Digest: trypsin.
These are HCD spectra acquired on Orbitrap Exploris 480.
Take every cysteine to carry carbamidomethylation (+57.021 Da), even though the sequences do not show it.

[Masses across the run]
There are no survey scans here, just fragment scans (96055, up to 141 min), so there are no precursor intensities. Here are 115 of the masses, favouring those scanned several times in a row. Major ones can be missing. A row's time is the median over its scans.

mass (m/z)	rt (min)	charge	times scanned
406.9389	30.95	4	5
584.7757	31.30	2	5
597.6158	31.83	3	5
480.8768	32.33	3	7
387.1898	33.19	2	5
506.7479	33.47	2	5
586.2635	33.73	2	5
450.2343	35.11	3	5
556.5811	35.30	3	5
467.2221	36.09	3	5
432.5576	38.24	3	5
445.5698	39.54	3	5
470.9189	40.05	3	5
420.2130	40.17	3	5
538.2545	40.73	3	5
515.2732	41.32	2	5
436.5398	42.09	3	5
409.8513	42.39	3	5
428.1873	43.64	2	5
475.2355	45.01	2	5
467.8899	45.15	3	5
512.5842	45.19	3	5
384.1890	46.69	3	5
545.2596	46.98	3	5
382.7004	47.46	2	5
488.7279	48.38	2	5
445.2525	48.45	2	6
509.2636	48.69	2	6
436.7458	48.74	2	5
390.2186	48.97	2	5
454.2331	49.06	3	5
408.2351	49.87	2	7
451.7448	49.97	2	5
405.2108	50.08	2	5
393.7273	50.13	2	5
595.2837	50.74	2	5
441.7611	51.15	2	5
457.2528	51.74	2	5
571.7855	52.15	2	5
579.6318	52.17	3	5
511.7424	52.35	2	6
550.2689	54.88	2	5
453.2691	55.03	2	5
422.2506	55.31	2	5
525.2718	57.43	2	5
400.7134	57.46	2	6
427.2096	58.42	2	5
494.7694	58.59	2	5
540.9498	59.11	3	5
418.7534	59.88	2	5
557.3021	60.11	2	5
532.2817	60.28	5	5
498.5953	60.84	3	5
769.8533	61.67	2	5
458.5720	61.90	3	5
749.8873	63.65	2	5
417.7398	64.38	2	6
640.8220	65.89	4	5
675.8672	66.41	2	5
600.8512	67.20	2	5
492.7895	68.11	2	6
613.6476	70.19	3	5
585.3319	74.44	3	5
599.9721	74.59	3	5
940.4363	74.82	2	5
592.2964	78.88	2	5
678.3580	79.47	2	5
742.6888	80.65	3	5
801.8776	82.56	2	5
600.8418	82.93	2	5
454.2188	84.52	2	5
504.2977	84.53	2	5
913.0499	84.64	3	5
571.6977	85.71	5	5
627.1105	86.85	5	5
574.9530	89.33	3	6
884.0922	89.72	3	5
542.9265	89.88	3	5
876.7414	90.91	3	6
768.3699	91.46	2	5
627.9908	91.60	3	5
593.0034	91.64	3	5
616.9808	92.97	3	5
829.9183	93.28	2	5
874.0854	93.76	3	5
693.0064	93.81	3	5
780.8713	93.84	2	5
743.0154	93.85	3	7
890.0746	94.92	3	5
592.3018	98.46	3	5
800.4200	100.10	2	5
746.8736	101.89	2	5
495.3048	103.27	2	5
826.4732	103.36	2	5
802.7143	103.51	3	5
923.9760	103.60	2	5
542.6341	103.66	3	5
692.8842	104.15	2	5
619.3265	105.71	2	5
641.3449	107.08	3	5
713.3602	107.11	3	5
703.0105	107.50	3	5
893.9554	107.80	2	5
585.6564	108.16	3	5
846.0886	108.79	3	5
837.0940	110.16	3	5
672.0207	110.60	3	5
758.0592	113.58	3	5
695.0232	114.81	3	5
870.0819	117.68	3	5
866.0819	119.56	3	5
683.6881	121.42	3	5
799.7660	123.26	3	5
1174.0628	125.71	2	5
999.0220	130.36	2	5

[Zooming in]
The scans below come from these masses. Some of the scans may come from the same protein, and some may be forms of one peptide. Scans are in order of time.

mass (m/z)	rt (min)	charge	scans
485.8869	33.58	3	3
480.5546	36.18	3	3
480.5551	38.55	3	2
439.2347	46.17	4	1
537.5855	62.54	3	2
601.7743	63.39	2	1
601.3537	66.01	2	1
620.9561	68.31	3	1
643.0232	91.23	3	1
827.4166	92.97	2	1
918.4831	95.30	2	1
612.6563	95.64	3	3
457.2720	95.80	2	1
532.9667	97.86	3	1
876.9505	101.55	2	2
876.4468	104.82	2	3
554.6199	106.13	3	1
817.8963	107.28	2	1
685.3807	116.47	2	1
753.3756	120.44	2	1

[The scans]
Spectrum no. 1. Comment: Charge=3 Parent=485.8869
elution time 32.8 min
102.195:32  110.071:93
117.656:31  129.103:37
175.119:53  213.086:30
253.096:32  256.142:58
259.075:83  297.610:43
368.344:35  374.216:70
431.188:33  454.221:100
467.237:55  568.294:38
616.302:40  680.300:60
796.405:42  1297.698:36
Peak identities:
- imm H, 110.071
- b2-H2O, 259.075
- y3, 374.216
- y4^2+, 256.142
- y8^2+, 467.237
- y1, 175.119
- y7, 796.405
- y5, 568.294
- int(HD), 253.096
- b2-CH4SO, 213.086
Best candidate: EM[+15.9949]VM[+15.9949]HDLGHAQR
Chance of being right: 99%

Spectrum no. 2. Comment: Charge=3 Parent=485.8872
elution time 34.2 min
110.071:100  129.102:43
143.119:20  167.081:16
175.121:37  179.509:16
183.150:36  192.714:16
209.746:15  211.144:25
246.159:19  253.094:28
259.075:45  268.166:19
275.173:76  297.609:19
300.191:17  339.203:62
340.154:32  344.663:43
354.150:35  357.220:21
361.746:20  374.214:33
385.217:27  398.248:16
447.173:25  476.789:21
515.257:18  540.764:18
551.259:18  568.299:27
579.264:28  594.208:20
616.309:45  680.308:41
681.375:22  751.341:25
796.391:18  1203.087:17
The same precursor as scan 1. Recurring here: scan 1's y1, y3, y5 and y7.
Peak identities:
- imm H, 110.071
- b2-H2O, 259.075
- y1, 175.121
- y3, 374.214
- y5, 568.299
- y6, 681.375
- y5-NH3, 551.259
- y7, 796.391
- y9^2+, 540.764
Best candidate: EM[+15.9949]VM[+15.9949]HDLGHAQR
Chance of being right: 99%
Probably co-isolated: DHGHM[+15.9949]LATGM[+15.9949]EAR [z=3] - b2 253.094, b4 447.173, b5 594.208, y6 680.308, y7 751.341

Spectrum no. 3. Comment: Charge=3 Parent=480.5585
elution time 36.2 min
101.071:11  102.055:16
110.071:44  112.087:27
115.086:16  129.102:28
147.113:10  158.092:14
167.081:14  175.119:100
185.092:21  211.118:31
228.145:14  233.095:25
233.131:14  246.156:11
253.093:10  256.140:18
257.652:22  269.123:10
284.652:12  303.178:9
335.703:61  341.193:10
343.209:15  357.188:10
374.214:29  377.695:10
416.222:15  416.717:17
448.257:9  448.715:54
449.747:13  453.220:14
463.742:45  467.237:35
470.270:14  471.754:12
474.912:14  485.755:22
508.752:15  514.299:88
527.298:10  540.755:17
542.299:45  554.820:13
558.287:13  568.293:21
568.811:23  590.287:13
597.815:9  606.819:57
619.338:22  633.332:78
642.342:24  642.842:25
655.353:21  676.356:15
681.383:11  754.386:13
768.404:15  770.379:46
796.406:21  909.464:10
Against scan 1, this peptide measures about 15.99 Da lighter. Shared peaks include scan 1's y1, y3, y4^2+, y5, y7 and y8^2+.
Peak identities:
- y1, 175.119
- imm H, 110.071
- y8^2+, 467.237
- y3, 374.214
- imm R-NH3, 112.087
- a2, 233.095
- y7, 796.406
- y5, 568.293
- y4^2+, 256.140
- y9^2+, 540.755
- a1, 102.055
- y9-CH4SO^2+, 508.752
- y1-NH3, 158.092
- y10^2+, 590.287
- y10-CH4SO^2+, 558.287
- y5^2+, 284.652
- imm Q, 101.071
- y6, 681.383
- y3-NH3, 357.188
- y6^2+, 341.193
- y2, 303.178
Best candidate: EMVM[+15.9949]HDLGHAQR
Chance of being right: 90%
Probably co-isolated: ARELGQDRPIER [z=3] - b2 228.145, b4 470.270, y4 514.299, b6 655.353, b7 770.379

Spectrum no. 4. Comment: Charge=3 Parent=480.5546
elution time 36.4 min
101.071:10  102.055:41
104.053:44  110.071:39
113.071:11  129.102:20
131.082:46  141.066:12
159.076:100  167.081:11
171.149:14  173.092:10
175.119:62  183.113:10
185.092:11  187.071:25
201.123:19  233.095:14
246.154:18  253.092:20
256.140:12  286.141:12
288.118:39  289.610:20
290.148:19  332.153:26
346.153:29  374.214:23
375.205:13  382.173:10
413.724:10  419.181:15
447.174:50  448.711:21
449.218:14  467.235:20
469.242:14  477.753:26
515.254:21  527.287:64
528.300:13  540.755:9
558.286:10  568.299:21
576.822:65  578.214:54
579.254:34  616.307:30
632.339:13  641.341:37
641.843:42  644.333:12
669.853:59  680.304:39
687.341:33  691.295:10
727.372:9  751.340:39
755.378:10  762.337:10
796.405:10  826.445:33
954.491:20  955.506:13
The same precursor as scan 3 and at about the same time. Recurring here: that scan's y1, y3, y4^2+, y5, y7, y8^2+ and y9^2+.
Peak identities:
- y1, 175.119
- imm M, 104.053
- a1, 102.055
- imm H, 110.071
- y3, 374.214
- y5, 568.299
- y8^2+, 467.235
- a2, 233.095
- y4^2+, 256.140
- y7, 796.405
- imm Q, 101.071
- y9^2+, 540.755
Best candidate: EMVM[+15.9949]HDLGHAQR
Chance of being right: 95%
Probably co-isolated: DHGHMLATGM[+15.9949]EAR [z=3] - y2 246.154, b2 253.092, b4 447.174, b5 578.214, y5 579.254, y6 680.304, b6 691.295, y7 751.340, b7 762.337

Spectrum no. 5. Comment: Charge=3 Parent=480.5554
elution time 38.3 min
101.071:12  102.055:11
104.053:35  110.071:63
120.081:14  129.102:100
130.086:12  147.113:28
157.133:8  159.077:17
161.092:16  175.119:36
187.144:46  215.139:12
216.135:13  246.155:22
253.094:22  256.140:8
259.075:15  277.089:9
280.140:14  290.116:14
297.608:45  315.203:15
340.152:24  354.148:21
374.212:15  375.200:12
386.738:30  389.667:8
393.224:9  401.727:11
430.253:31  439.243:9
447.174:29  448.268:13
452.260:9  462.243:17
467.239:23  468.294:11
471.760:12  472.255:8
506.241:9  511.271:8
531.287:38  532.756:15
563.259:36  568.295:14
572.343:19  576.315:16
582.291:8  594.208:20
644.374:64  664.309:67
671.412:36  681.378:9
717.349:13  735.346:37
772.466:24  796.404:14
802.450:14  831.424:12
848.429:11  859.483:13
The same precursor as scan 4, but 2 min later. A modification may sit on another residue here, which would move the fragments between the two sites. Shared peaks include that scan's y1, y3, y4^2+, y5, y7 and y8^2+.
Peak identities:
- imm H, 110.071
- y1, 175.119
- imm M, 104.053
- y8^2+, 467.239
- y3, 374.212
- b2-H2O, 259.075
- y9^2+, 532.756
- y7, 796.404
- y5, 568.295
- imm Q, 101.071
- a1, 102.055
- y6, 681.378
- b2, 277.089
- y4^2+, 256.140
- y4, 511.271
- y10^2+, 582.291
Best candidate: EM[+15.9949]VMHDLGHAQR
Chance of being right: 99%
Probably co-isolated: DHGHM[+15.9949]LATGMEAR [z=3] - y2 246.155, b2 253.094, y3 375.200, b4 447.174, y4 506.241, y5 563.259, b5 594.208, y6 664.309, y7 735.346, y8 848.429

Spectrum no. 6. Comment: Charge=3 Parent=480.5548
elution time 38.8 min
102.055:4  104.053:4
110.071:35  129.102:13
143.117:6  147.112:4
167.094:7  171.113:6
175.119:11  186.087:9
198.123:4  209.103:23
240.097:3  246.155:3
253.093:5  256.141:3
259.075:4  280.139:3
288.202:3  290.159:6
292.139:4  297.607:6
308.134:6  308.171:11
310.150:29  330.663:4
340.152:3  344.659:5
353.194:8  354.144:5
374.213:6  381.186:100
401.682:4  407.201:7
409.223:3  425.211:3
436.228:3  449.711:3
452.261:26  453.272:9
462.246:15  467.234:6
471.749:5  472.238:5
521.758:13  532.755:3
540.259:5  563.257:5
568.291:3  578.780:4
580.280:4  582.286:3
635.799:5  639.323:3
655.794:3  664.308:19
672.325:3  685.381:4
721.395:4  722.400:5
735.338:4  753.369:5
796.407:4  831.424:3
Same precursor as scan 4, but 2 min later. A modification may sit on another residue here, which would move the fragments between the two sites. Recurring here: scan 4's y1, y3, y4^2+, y5, y7 and y8^2+.
Peak identities:
- imm H, 110.071
- y1, 175.119
- y3, 374.213
- y8^2+, 467.234
- imm M, 104.053
- b2-H2O, 259.075
- a1, 102.055
- y7, 796.407
- y10^2+, 582.286
- y5, 568.291
- y4^2+, 256.141
- y9^2+, 532.755
Best candidate: EM[+15.9949]VMHDLGHAQR
Chance of being right: 99%

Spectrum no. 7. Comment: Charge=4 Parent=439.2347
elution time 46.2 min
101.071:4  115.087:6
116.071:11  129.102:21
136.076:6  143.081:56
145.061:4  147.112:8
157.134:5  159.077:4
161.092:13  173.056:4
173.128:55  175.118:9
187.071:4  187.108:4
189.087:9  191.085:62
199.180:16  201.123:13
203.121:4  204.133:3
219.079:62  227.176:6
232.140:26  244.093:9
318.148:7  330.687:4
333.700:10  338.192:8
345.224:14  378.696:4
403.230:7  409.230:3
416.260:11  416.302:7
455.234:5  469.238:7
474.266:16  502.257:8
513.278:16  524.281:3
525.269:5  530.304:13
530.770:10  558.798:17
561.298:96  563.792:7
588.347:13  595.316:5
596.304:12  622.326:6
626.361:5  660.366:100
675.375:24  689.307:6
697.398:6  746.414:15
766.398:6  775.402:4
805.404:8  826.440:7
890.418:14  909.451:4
Peak identities: -
Best candidate: unidentified
Part of the spectrum fits: SMVSAVER [z=2] - y1 175.118, b2 219.079, b3 318.148, y3 403.230, y4 474.266, y5 561.298, y6 660.366

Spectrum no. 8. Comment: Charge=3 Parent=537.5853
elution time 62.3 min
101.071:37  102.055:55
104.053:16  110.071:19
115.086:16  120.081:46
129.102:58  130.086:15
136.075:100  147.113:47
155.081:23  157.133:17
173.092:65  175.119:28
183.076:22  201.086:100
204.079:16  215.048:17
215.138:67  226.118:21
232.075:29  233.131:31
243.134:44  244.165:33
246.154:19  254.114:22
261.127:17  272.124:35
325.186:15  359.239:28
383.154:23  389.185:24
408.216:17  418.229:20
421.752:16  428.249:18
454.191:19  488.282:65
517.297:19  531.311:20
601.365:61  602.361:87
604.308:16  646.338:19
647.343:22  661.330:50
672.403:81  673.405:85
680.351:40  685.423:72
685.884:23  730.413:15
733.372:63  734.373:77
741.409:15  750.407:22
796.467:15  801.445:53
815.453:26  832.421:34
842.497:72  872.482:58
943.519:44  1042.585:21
Peak identities: -
Best candidate: no peptide assigned
Part of the spectrum fits: EAAEAIELAR [z=2] - y1 175.119, b2 201.086, y2 246.154, b3 272.124, y3 359.239, y4 488.282, y5 601.365, y6 672.403, y7 801.445, y8 872.482, y9 943.519

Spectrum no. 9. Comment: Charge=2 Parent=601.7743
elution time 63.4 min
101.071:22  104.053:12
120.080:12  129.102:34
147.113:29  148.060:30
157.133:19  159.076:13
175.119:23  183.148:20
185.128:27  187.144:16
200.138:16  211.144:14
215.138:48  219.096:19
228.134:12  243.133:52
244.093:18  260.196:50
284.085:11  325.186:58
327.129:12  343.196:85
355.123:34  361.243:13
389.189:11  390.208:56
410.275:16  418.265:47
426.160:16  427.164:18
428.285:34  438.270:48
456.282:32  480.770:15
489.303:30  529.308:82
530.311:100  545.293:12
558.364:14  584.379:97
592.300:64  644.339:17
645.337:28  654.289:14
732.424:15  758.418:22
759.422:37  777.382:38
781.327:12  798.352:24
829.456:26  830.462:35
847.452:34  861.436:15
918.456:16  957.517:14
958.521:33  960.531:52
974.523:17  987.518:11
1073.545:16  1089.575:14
Peak identities:
- y1, 148.060
- b7, 798.352
- a1, 101.071
- y2, 219.096
- b7-NH3, 781.327
- imm F, 120.080
Best candidate: QHGFDVNVSAE
Chance of being right: 90%

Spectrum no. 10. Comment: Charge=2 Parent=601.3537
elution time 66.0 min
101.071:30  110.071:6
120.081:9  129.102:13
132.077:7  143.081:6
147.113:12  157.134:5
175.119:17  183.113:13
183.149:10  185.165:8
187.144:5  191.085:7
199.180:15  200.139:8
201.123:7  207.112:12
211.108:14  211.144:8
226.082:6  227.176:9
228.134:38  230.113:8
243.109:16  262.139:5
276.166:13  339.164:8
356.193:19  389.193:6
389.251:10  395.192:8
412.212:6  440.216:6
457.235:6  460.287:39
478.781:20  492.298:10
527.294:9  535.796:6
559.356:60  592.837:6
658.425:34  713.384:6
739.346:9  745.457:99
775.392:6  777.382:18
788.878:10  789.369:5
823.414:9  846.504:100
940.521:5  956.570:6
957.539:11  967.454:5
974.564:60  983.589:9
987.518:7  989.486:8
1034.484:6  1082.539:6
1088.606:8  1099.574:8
Peak identities:
- y8, 846.504
- y7, 745.457
- y9, 974.564
- y5, 559.356
- y4, 460.287
- b2, 228.134
- y6, 658.425
- imm Q, 101.071
- y9-H2O^2+, 478.781
- b3, 356.193
- y1, 175.119
- int(NQ), 243.109
- b2-NH3, 211.108
- y2, 276.166
- y9-NH3, 957.539
- y3, 389.251
- y10, 1088.606
- b3-NH3, 339.164
- a2, 200.139
- int(QT), 230.113
- p-NH3^2+, 592.837
- b4, 457.235
- b4-NH3, 440.216
- y10-H2O^2+, 535.796
Best candidate: LNQTSVVALTR
Chance of being right: 90%

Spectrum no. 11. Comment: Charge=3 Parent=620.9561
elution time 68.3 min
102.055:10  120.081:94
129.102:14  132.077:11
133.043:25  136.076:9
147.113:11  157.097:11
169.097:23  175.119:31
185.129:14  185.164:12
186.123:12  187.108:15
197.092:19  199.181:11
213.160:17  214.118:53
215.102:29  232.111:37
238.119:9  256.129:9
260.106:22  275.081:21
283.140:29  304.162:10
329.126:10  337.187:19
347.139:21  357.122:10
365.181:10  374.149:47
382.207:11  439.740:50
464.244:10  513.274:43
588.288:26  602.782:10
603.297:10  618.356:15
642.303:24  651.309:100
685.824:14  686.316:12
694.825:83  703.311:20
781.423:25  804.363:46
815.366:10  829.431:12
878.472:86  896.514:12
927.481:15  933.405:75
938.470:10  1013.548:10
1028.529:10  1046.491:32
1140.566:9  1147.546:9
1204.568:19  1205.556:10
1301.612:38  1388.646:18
Peak identities:
- y11^2+, 651.309
- imm F, 120.081
- y12^2+, 694.825
- y7, 933.405
- b2, 214.118
- b3, 374.149
- y6, 804.363
- y11, 1301.612
- int(CV-CO), 232.111
- y8, 1046.491
- y1, 175.119
- y4, 588.288
- imm C(cam), 133.043
- y11-H2O^2+, 642.303
- int(VS-H2O), 169.097
- int(CV), 260.106
- int(NC), 275.081
- int(CVS), 347.139
- y5, 703.311
- b2-NH3, 197.092
- y10, 1204.568
- y12, 1388.646
- int(VS), 187.108
- y12-H2O^2+, 685.824
- a2, 186.123
- y12-NH3^2+, 686.316
- imm E, 102.055
- int(CVS-H2O), 329.126
- b3-NH3, 357.122
- y2, 304.162
- y10^2+, 602.782
- b8, 815.366
- int(PGT), 256.129
- int(PGT-H2O), 238.119
- y9, 1147.546
Best candidate: VNCVSPGTIETDFHER
Chance of being right: 99%

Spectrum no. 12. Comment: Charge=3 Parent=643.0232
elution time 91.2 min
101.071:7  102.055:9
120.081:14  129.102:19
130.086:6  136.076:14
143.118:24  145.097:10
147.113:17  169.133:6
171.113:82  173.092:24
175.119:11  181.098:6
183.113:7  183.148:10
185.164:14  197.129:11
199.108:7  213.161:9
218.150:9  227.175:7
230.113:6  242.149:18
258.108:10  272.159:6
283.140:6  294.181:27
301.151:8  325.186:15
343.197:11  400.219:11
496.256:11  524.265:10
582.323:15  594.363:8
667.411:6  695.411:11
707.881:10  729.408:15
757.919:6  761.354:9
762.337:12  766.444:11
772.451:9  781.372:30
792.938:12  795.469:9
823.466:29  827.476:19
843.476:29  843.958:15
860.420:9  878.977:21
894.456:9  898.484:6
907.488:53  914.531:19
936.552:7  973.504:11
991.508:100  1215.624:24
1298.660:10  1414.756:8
Peak identities:
- b2, 173.092
- y15^2+, 827.476
- y13^2+, 729.408
- imm F, 120.081
- y1, 175.119
- a2, 145.097
- imm E, 102.055
- imm Q, 101.071
Best candidate: TATPVTLEGLQARPFAVR
Chance of being right: 55%
Not ruled out: something unlisted, 45%

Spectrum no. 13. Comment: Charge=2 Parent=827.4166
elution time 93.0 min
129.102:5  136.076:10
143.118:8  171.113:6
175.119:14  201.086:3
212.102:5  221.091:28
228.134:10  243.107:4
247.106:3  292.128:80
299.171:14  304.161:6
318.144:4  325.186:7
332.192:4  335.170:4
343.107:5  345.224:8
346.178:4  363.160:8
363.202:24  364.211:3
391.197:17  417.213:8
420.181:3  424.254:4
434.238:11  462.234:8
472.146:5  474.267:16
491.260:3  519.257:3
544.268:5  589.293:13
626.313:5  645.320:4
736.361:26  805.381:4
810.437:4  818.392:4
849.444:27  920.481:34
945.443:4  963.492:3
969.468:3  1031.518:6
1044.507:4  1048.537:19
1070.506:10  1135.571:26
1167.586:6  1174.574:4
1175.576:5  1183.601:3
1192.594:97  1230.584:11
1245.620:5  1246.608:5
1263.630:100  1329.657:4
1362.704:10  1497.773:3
Peak identities:
- y12, 1263.630
- y11, 1192.594
- b3, 292.128
- y8, 920.481
- b2, 221.091
- y7, 849.444
- y6, 736.361
- y10, 1135.571
- a4, 363.202
- y9, 1048.537
- b4, 391.197
- y4, 474.267
- y1, 175.119
- int(GAVA), 299.171
- y5, 589.293
- a5, 434.238
- int(GAV), 228.134
- imm Y, 136.076
- y13, 1362.704
- b5, 462.234
- int(AV-CO), 143.118
- y3, 345.224
- int(AV), 171.113
- y9-NH3, 1031.518
- y12-H2O, 1245.620
- y12-NH3, 1246.608
- y11-NH3, 1175.576
- b9, 805.381
- y11-H2O, 1174.574
- b6, 519.257
- a6, 491.260
Best candidate: YGAVAGSQALFDEGLR
Chance of being right: 99%
Probably co-isolated: NPLVWVEGNQINDR [z=2] - b2 212.102, b3 325.186, b4 424.254, y8 945.443, y9 1044.507, y10 1230.584, y11 1329.657

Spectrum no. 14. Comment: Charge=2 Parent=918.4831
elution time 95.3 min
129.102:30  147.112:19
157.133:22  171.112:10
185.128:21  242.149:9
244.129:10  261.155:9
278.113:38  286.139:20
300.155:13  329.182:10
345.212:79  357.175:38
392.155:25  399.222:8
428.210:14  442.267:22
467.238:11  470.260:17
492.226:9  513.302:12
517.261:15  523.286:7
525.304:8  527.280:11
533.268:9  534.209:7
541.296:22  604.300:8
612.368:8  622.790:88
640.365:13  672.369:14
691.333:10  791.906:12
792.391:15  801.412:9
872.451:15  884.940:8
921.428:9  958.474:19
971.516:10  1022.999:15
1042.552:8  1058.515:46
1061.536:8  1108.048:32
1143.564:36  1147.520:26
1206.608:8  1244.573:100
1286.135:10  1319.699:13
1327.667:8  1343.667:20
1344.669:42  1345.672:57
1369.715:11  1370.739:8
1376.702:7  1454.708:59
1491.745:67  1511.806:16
Peak identities:
- y3, 345.212
- b13, 1491.745
- y1-H2O, 129.102
- y1, 147.112
- y5, 517.261
- b11, 1319.699
- b3, 467.238
- y13, 1369.715
- b10, 1206.608
- b12, 1376.702
Best candidate: YFRPAEVETLLGDPTK
Chance of being right: 90%
Probably co-isolated: LADGLAVAEFADKPLPPEETSAGGSANK [z=3] - b2 185.128, y2 261.155, b3 300.155, b4 357.175, b5 470.260, y6 533.268, b6 541.296, y7 604.300, b7 640.365, y8 691.333, y10 921.428, y12 1147.520, y13 1244.573, y15 1454.708, b15 1511.806

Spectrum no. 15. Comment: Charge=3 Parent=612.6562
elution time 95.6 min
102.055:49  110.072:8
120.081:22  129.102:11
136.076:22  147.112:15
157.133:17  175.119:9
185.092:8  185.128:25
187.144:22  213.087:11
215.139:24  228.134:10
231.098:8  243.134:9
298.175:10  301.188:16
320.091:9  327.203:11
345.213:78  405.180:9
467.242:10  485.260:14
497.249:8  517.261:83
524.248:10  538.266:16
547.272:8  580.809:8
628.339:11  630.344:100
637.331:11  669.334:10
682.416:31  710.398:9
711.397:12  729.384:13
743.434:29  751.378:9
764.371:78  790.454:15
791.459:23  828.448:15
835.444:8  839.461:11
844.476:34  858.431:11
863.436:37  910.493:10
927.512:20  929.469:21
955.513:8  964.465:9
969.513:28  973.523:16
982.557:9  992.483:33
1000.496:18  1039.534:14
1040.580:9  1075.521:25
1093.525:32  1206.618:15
Same neutral mass as scan 14, in a different charge state and at about the same time. Shared peaks include scan 14's b3, b10, y1, y3 and y5.
Peak identities:
- y6, 630.344
- y5, 517.261
- y3, 345.213
- b6, 764.371
- imm E, 102.055
- b7, 863.436
- y8, 844.476
- b8, 992.483
- b9, 1093.525
- y7, 743.434
- b9-H2O, 1075.521
- int(TL), 215.139
- int(TL-CO), 187.144
- imm F, 120.081
- imm Y, 136.076
- y9, 973.523
- b9-H2O^2+, 538.266
- y15-NH3^2+, 828.448
- y1, 147.112
- b10, 1206.618
- int(DP), 213.087
- y1-H2O, 129.102
- y3-H2O, 327.203
- b3, 467.242
- b9^2+, 547.272
- a7, 835.444
- y9-H2O, 955.513
- int(ET), 231.098
- int(DP-CO), 185.092
Best candidate: YFRPAEVETLLGDPTK
Chance of being right: 99%
Probably co-isolated: VHATDINTEALATLAAETGVSTHK [z=4] - b5 524.248, y6 628.339, b6 637.331, y7 729.384, y8 858.431, y9 929.469

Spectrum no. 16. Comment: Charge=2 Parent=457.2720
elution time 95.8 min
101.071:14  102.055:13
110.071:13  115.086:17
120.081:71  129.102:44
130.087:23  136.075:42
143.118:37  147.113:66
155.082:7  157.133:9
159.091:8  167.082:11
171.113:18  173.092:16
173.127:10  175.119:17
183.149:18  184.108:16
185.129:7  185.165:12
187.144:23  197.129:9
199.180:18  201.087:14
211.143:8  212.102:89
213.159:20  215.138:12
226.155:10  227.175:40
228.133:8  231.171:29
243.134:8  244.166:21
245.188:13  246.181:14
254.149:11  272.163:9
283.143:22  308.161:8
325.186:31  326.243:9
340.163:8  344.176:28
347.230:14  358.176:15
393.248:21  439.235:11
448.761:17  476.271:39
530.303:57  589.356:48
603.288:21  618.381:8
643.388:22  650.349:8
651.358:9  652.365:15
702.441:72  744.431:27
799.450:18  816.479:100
Peak identities: -
Best candidate: unassigned

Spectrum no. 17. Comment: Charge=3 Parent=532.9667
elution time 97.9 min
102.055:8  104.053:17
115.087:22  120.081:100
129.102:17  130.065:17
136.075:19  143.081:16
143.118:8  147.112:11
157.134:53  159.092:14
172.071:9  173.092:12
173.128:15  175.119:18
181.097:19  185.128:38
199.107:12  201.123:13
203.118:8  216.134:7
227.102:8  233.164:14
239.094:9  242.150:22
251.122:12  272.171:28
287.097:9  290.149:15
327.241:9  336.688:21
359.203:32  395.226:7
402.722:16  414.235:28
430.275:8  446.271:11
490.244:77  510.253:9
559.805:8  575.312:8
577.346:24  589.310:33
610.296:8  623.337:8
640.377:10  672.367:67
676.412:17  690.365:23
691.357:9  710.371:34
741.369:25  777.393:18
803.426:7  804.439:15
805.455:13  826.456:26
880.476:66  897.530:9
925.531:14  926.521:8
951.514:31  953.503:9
Peak identities:
- y6, 672.367
- b7, 826.456
- y6^2+, 336.688
- y1, 175.119
- b8, 925.531
- imm W, 159.092
- y4, 446.271
- b6, 640.377
- a8, 897.530
- imm E, 102.055
- y5, 575.312
Best candidate: ARELLGWVPEISAR
Chance of being right: 90%
Probably co-isolated: LAGLSLDFTK [z=2] - y1 147.112, b2 185.128, b3 242.150, y3 395.226, y4 510.253, y5 623.337, y6 710.371, y8 880.476, y9 951.514

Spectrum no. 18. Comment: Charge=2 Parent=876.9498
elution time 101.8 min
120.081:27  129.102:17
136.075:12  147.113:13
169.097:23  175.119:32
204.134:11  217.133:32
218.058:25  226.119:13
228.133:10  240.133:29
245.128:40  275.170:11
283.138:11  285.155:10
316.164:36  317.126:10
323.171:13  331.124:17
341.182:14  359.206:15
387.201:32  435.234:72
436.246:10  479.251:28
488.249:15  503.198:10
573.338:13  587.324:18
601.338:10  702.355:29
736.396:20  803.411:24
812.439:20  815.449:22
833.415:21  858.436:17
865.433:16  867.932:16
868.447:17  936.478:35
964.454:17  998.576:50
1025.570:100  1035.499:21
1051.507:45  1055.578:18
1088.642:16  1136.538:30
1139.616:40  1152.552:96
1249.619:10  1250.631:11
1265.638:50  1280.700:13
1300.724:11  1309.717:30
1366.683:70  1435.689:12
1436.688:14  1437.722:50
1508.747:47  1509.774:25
Peak identities:
- y10, 1152.552
- y12, 1366.683
- y13, 1437.722
- y11, 1265.638
- y14, 1508.747
- y9, 1051.507
- b2, 245.128
- b3, 316.164
- y8, 936.478
- y1, 175.119
- a2, 217.133
- b4, 387.201
- int(PAA), 240.133
- imm F, 120.081
- y15^2+, 803.411
- int(PA), 169.097
- y6, 736.396
- p-H2O^2+, 867.932
- y7, 865.433
- a4, 359.206
- b5, 488.249
- int(PAAT), 341.182
- y5, 573.338
- imm Y, 136.075
- b6, 601.338
Best candidate: FPAATLTDAEYEAVVR
Chance of being right: 90%

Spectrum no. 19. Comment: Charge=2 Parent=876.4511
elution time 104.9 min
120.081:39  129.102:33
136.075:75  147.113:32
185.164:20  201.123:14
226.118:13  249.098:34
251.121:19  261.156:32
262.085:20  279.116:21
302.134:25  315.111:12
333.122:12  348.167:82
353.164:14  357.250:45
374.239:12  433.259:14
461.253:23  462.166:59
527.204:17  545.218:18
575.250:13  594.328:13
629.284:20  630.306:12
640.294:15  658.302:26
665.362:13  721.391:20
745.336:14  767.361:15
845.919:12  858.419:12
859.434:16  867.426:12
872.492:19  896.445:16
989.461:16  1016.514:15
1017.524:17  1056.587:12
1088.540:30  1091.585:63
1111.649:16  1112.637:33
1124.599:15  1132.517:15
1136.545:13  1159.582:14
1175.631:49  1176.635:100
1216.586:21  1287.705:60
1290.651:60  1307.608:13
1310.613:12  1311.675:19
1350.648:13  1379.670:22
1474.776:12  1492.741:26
Peak identities: -
Best candidate: none found
Part of the spectrum fits: LREDDFAAAVAGYLNK [z=2] - y1 147.113, y2 261.156, y3 374.239, y5 594.328, y6 665.362, b10 1088.540, b11 1159.582, b14 1492.741

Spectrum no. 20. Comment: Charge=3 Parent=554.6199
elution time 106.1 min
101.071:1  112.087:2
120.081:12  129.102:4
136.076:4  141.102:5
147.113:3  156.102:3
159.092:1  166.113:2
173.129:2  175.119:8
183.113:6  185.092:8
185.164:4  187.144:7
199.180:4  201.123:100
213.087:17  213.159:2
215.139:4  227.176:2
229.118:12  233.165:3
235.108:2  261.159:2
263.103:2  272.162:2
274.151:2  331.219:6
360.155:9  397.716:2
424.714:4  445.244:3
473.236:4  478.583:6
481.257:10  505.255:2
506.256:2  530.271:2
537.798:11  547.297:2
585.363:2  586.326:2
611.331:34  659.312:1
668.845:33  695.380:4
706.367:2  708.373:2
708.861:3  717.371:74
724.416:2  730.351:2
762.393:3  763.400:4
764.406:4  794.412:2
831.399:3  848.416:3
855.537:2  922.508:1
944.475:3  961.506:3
Peak identities:
- a2, 201.123
- y12^2+, 717.371
- y10^2+, 611.331
- y11^2+, 668.845
- int(PD), 213.087
- imm F, 120.081
- b2, 229.118
- y9^2+, 537.798
- y8^2+, 481.257
- int(PDF), 360.155
- y1, 175.119
- int(PD-CO), 185.092
- int(LT-CO), 187.144
- y12^3+, 478.583
- y2, 331.219
- int(LPDF), 473.236
- int(LT), 215.139
- int(LL-CO), 199.180
- y7^2+, 424.714
- y7-NH3, 831.399
- y7, 848.416
- y12-NH3^2+, 708.861
- y8-NH3, 944.475
- y8, 961.506
- int(FL-CO), 233.165
- int(FL), 261.159
- y4, 547.297
- int(PDFLL), 586.326
- y6-NH3, 730.351
- y2^2+, 166.113
- int(LL), 227.176
- imm R-NH3, 112.087
- y4-NH3, 530.271
- y12-H2O^2+, 708.373
- int(DF-CO), 235.108
- y4^2+, 274.151
- int(DF), 263.103
- y5-NH3, 659.312
Best candidate: DLPDFLLTAESERR
Chance of being right: 99%

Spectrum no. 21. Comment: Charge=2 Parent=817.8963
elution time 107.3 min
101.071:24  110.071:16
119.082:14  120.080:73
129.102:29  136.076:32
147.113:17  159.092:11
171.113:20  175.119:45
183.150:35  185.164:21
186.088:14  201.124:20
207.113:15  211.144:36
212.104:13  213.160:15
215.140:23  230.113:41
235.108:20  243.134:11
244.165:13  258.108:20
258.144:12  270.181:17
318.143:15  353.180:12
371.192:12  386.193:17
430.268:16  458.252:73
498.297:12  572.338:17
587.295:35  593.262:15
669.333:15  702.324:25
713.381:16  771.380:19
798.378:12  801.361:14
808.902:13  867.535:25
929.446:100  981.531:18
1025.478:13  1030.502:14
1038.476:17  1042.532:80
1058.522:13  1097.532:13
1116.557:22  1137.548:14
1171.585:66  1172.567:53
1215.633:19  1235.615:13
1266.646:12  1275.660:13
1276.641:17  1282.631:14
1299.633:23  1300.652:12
Peak identities:
- y7, 929.446
- y8, 1042.532
- imm F, 120.080
- y3, 458.252
- y9, 1171.585
- y1, 175.119
- int(TQ), 230.113
- y4, 587.295
- y5, 702.324
- imm Q, 101.071
- int(EL-CO), 215.140
- y10, 1299.633
- b2, 235.108
- int(QE), 258.108
- b5, 593.262
- b3-H2O, 318.143
- a2, 207.113
- b9-H2O, 1030.502
- int(TQ-H2O), 212.104
- p-H2O^2+, 808.902
- int(QEL-H2O), 353.180
- int(QEL), 371.192
- int(EL), 243.134
- imm W, 159.092
Best candidate: FSTQELLNDEPWR
Chance of being right: 99%

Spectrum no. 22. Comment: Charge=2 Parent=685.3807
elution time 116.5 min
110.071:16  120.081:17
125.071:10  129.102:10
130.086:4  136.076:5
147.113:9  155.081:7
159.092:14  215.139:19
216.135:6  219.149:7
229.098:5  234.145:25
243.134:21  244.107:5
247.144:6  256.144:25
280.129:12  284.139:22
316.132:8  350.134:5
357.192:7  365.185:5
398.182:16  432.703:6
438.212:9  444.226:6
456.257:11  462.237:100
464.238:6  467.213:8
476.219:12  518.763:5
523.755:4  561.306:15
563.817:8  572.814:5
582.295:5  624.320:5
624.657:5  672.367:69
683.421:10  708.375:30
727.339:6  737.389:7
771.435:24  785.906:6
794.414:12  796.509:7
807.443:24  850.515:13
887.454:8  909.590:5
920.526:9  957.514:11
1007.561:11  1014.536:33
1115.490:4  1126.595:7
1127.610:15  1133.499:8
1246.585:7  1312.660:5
Peak identities:
- y6, 672.367
- y9, 1014.536
- y7, 771.435
- b2, 243.134
- a2, 215.139
- y10, 1127.610
- imm W, 159.092
- int(LGWV), 456.257
- y8, 957.514
- int(LGW), 357.192
Best candidate: ELLGWVPEISAR
Chance of being right: 90%

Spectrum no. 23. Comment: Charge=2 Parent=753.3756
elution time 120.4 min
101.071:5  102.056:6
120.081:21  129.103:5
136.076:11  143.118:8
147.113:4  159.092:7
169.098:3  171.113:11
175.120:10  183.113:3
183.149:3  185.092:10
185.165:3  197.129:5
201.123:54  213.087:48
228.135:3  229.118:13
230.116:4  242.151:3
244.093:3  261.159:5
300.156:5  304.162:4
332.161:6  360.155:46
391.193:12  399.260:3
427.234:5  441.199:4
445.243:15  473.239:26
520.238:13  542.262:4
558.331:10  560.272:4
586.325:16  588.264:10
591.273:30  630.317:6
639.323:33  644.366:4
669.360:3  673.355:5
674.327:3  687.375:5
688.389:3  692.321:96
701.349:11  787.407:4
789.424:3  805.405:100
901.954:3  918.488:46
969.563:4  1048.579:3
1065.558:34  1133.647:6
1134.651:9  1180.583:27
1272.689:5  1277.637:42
Relative to scan 20, this peptide measures about 156.10 Da lighter. Shared peaks include scan 20's b2 and y1. Moved by the same mass, divided by the ion's charge: scan 20's y4 to 391.193 (y3 here), y7 to 692.321 (y6 here), y8 to 805.405 (y7 here), y12^2+ to 639.323 (y11^2+ here).
Peak identities:
- y7, 805.405
- y6, 692.321
- a2, 201.123
- int(PD), 213.087
- int(PDF), 360.155
- y8, 918.488
- y11, 1277.637
- y9, 1065.558
- y11^2+, 639.323
- y5, 591.273
- y10, 1180.583
- int(LPDF), 473.239
- imm F, 120.081
- int(PDFLL), 586.325
- y4, 520.238
- b2, 229.118
- y3, 391.193
- b6, 701.349
- y1, 175.120
- b5, 588.264
- int(PD-CO), 185.092
- y11-H2O^2+, 630.317
- imm E, 102.056
- a6, 673.355
- int(FL), 261.159
- int(PDFLLT), 687.375
- a5, 560.272
- b4, 441.199
- y2, 304.162
- int(LLTA), 399.260
Best candidate: DLPDFLLTAESER
Chance of being right: 99%

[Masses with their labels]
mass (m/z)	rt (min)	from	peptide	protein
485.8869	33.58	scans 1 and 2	EM[+15.9949]VM[+15.9949]HDLGHAQR	gmd
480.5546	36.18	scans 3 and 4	EMVM[+15.9949]HDLGHAQR	gmd
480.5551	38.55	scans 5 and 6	EM[+15.9949]VMHDLGHAQR	gmd
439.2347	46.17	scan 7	no label	-
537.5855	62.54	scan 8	no label	-
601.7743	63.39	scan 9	QHGFDVNVSAE	gmd
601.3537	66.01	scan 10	LNQTSVVALTR	Short-chain dehydrogenase/oxidoreductase/nodulation protein G (Q1MB02)
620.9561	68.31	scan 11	VNCVSPGTIETDFHER	Short-chain dehydrogenase/oxidoreductase/nodulation protein G (Q1MB02)
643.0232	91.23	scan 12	TATPVTLEGLQARPFAVR (uncertain)	cls, if the peptide is right
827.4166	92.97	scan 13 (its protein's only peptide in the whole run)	YGAVAGSQALFDEGLR	Transmembrane protein (Q1M732) (rests on one peptide)
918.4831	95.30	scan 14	YFRPAEVETLLGDPTK	gmd
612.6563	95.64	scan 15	YFRPAEVETLLGDPTK	gmd
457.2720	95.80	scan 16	no label	-
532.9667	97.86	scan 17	ARELLGWVPEISAR	gmd
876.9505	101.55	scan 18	FPAATLTDAEYEAVVR	Short-chain dehydrogenase/oxidoreductase/nodulation protein G (Q1MB02)
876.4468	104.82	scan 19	no label	-
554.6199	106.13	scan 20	DLPDFLLTAESERR	Short-chain dehydrogenase/oxidoreductase/nodulation protein G (Q1MB02)
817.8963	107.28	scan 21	FSTQELLNDEPWR	cls
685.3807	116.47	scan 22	ELLGWVPEISAR	gmd
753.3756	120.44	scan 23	DLPDFLLTAESER	Short-chain dehydrogenase/oxidoreductase/nodulation protein G (Q1MB02)

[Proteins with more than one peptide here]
- Scans 1, 2, 3, 4, 5, 6, 9, 14, 15, 17 and 22: 5 peptides of GDP-mannose 4,6-dehydratase (gmd, Q7WYQ5, Rhizobium johnstonii). These scans cover residues 311-340, 345-356 and 362-372 of its 372 residues.
- Scans 10, 11, 18, 20 and 23: 5 peptides of Short-chain dehydrogenase/oxidoreductase/nodulation protein G (RL4396, Q1MB02, Rhizobium johnstonii). These scans cover residues 47-60, 102-128 and 186-201 of its 256 residues.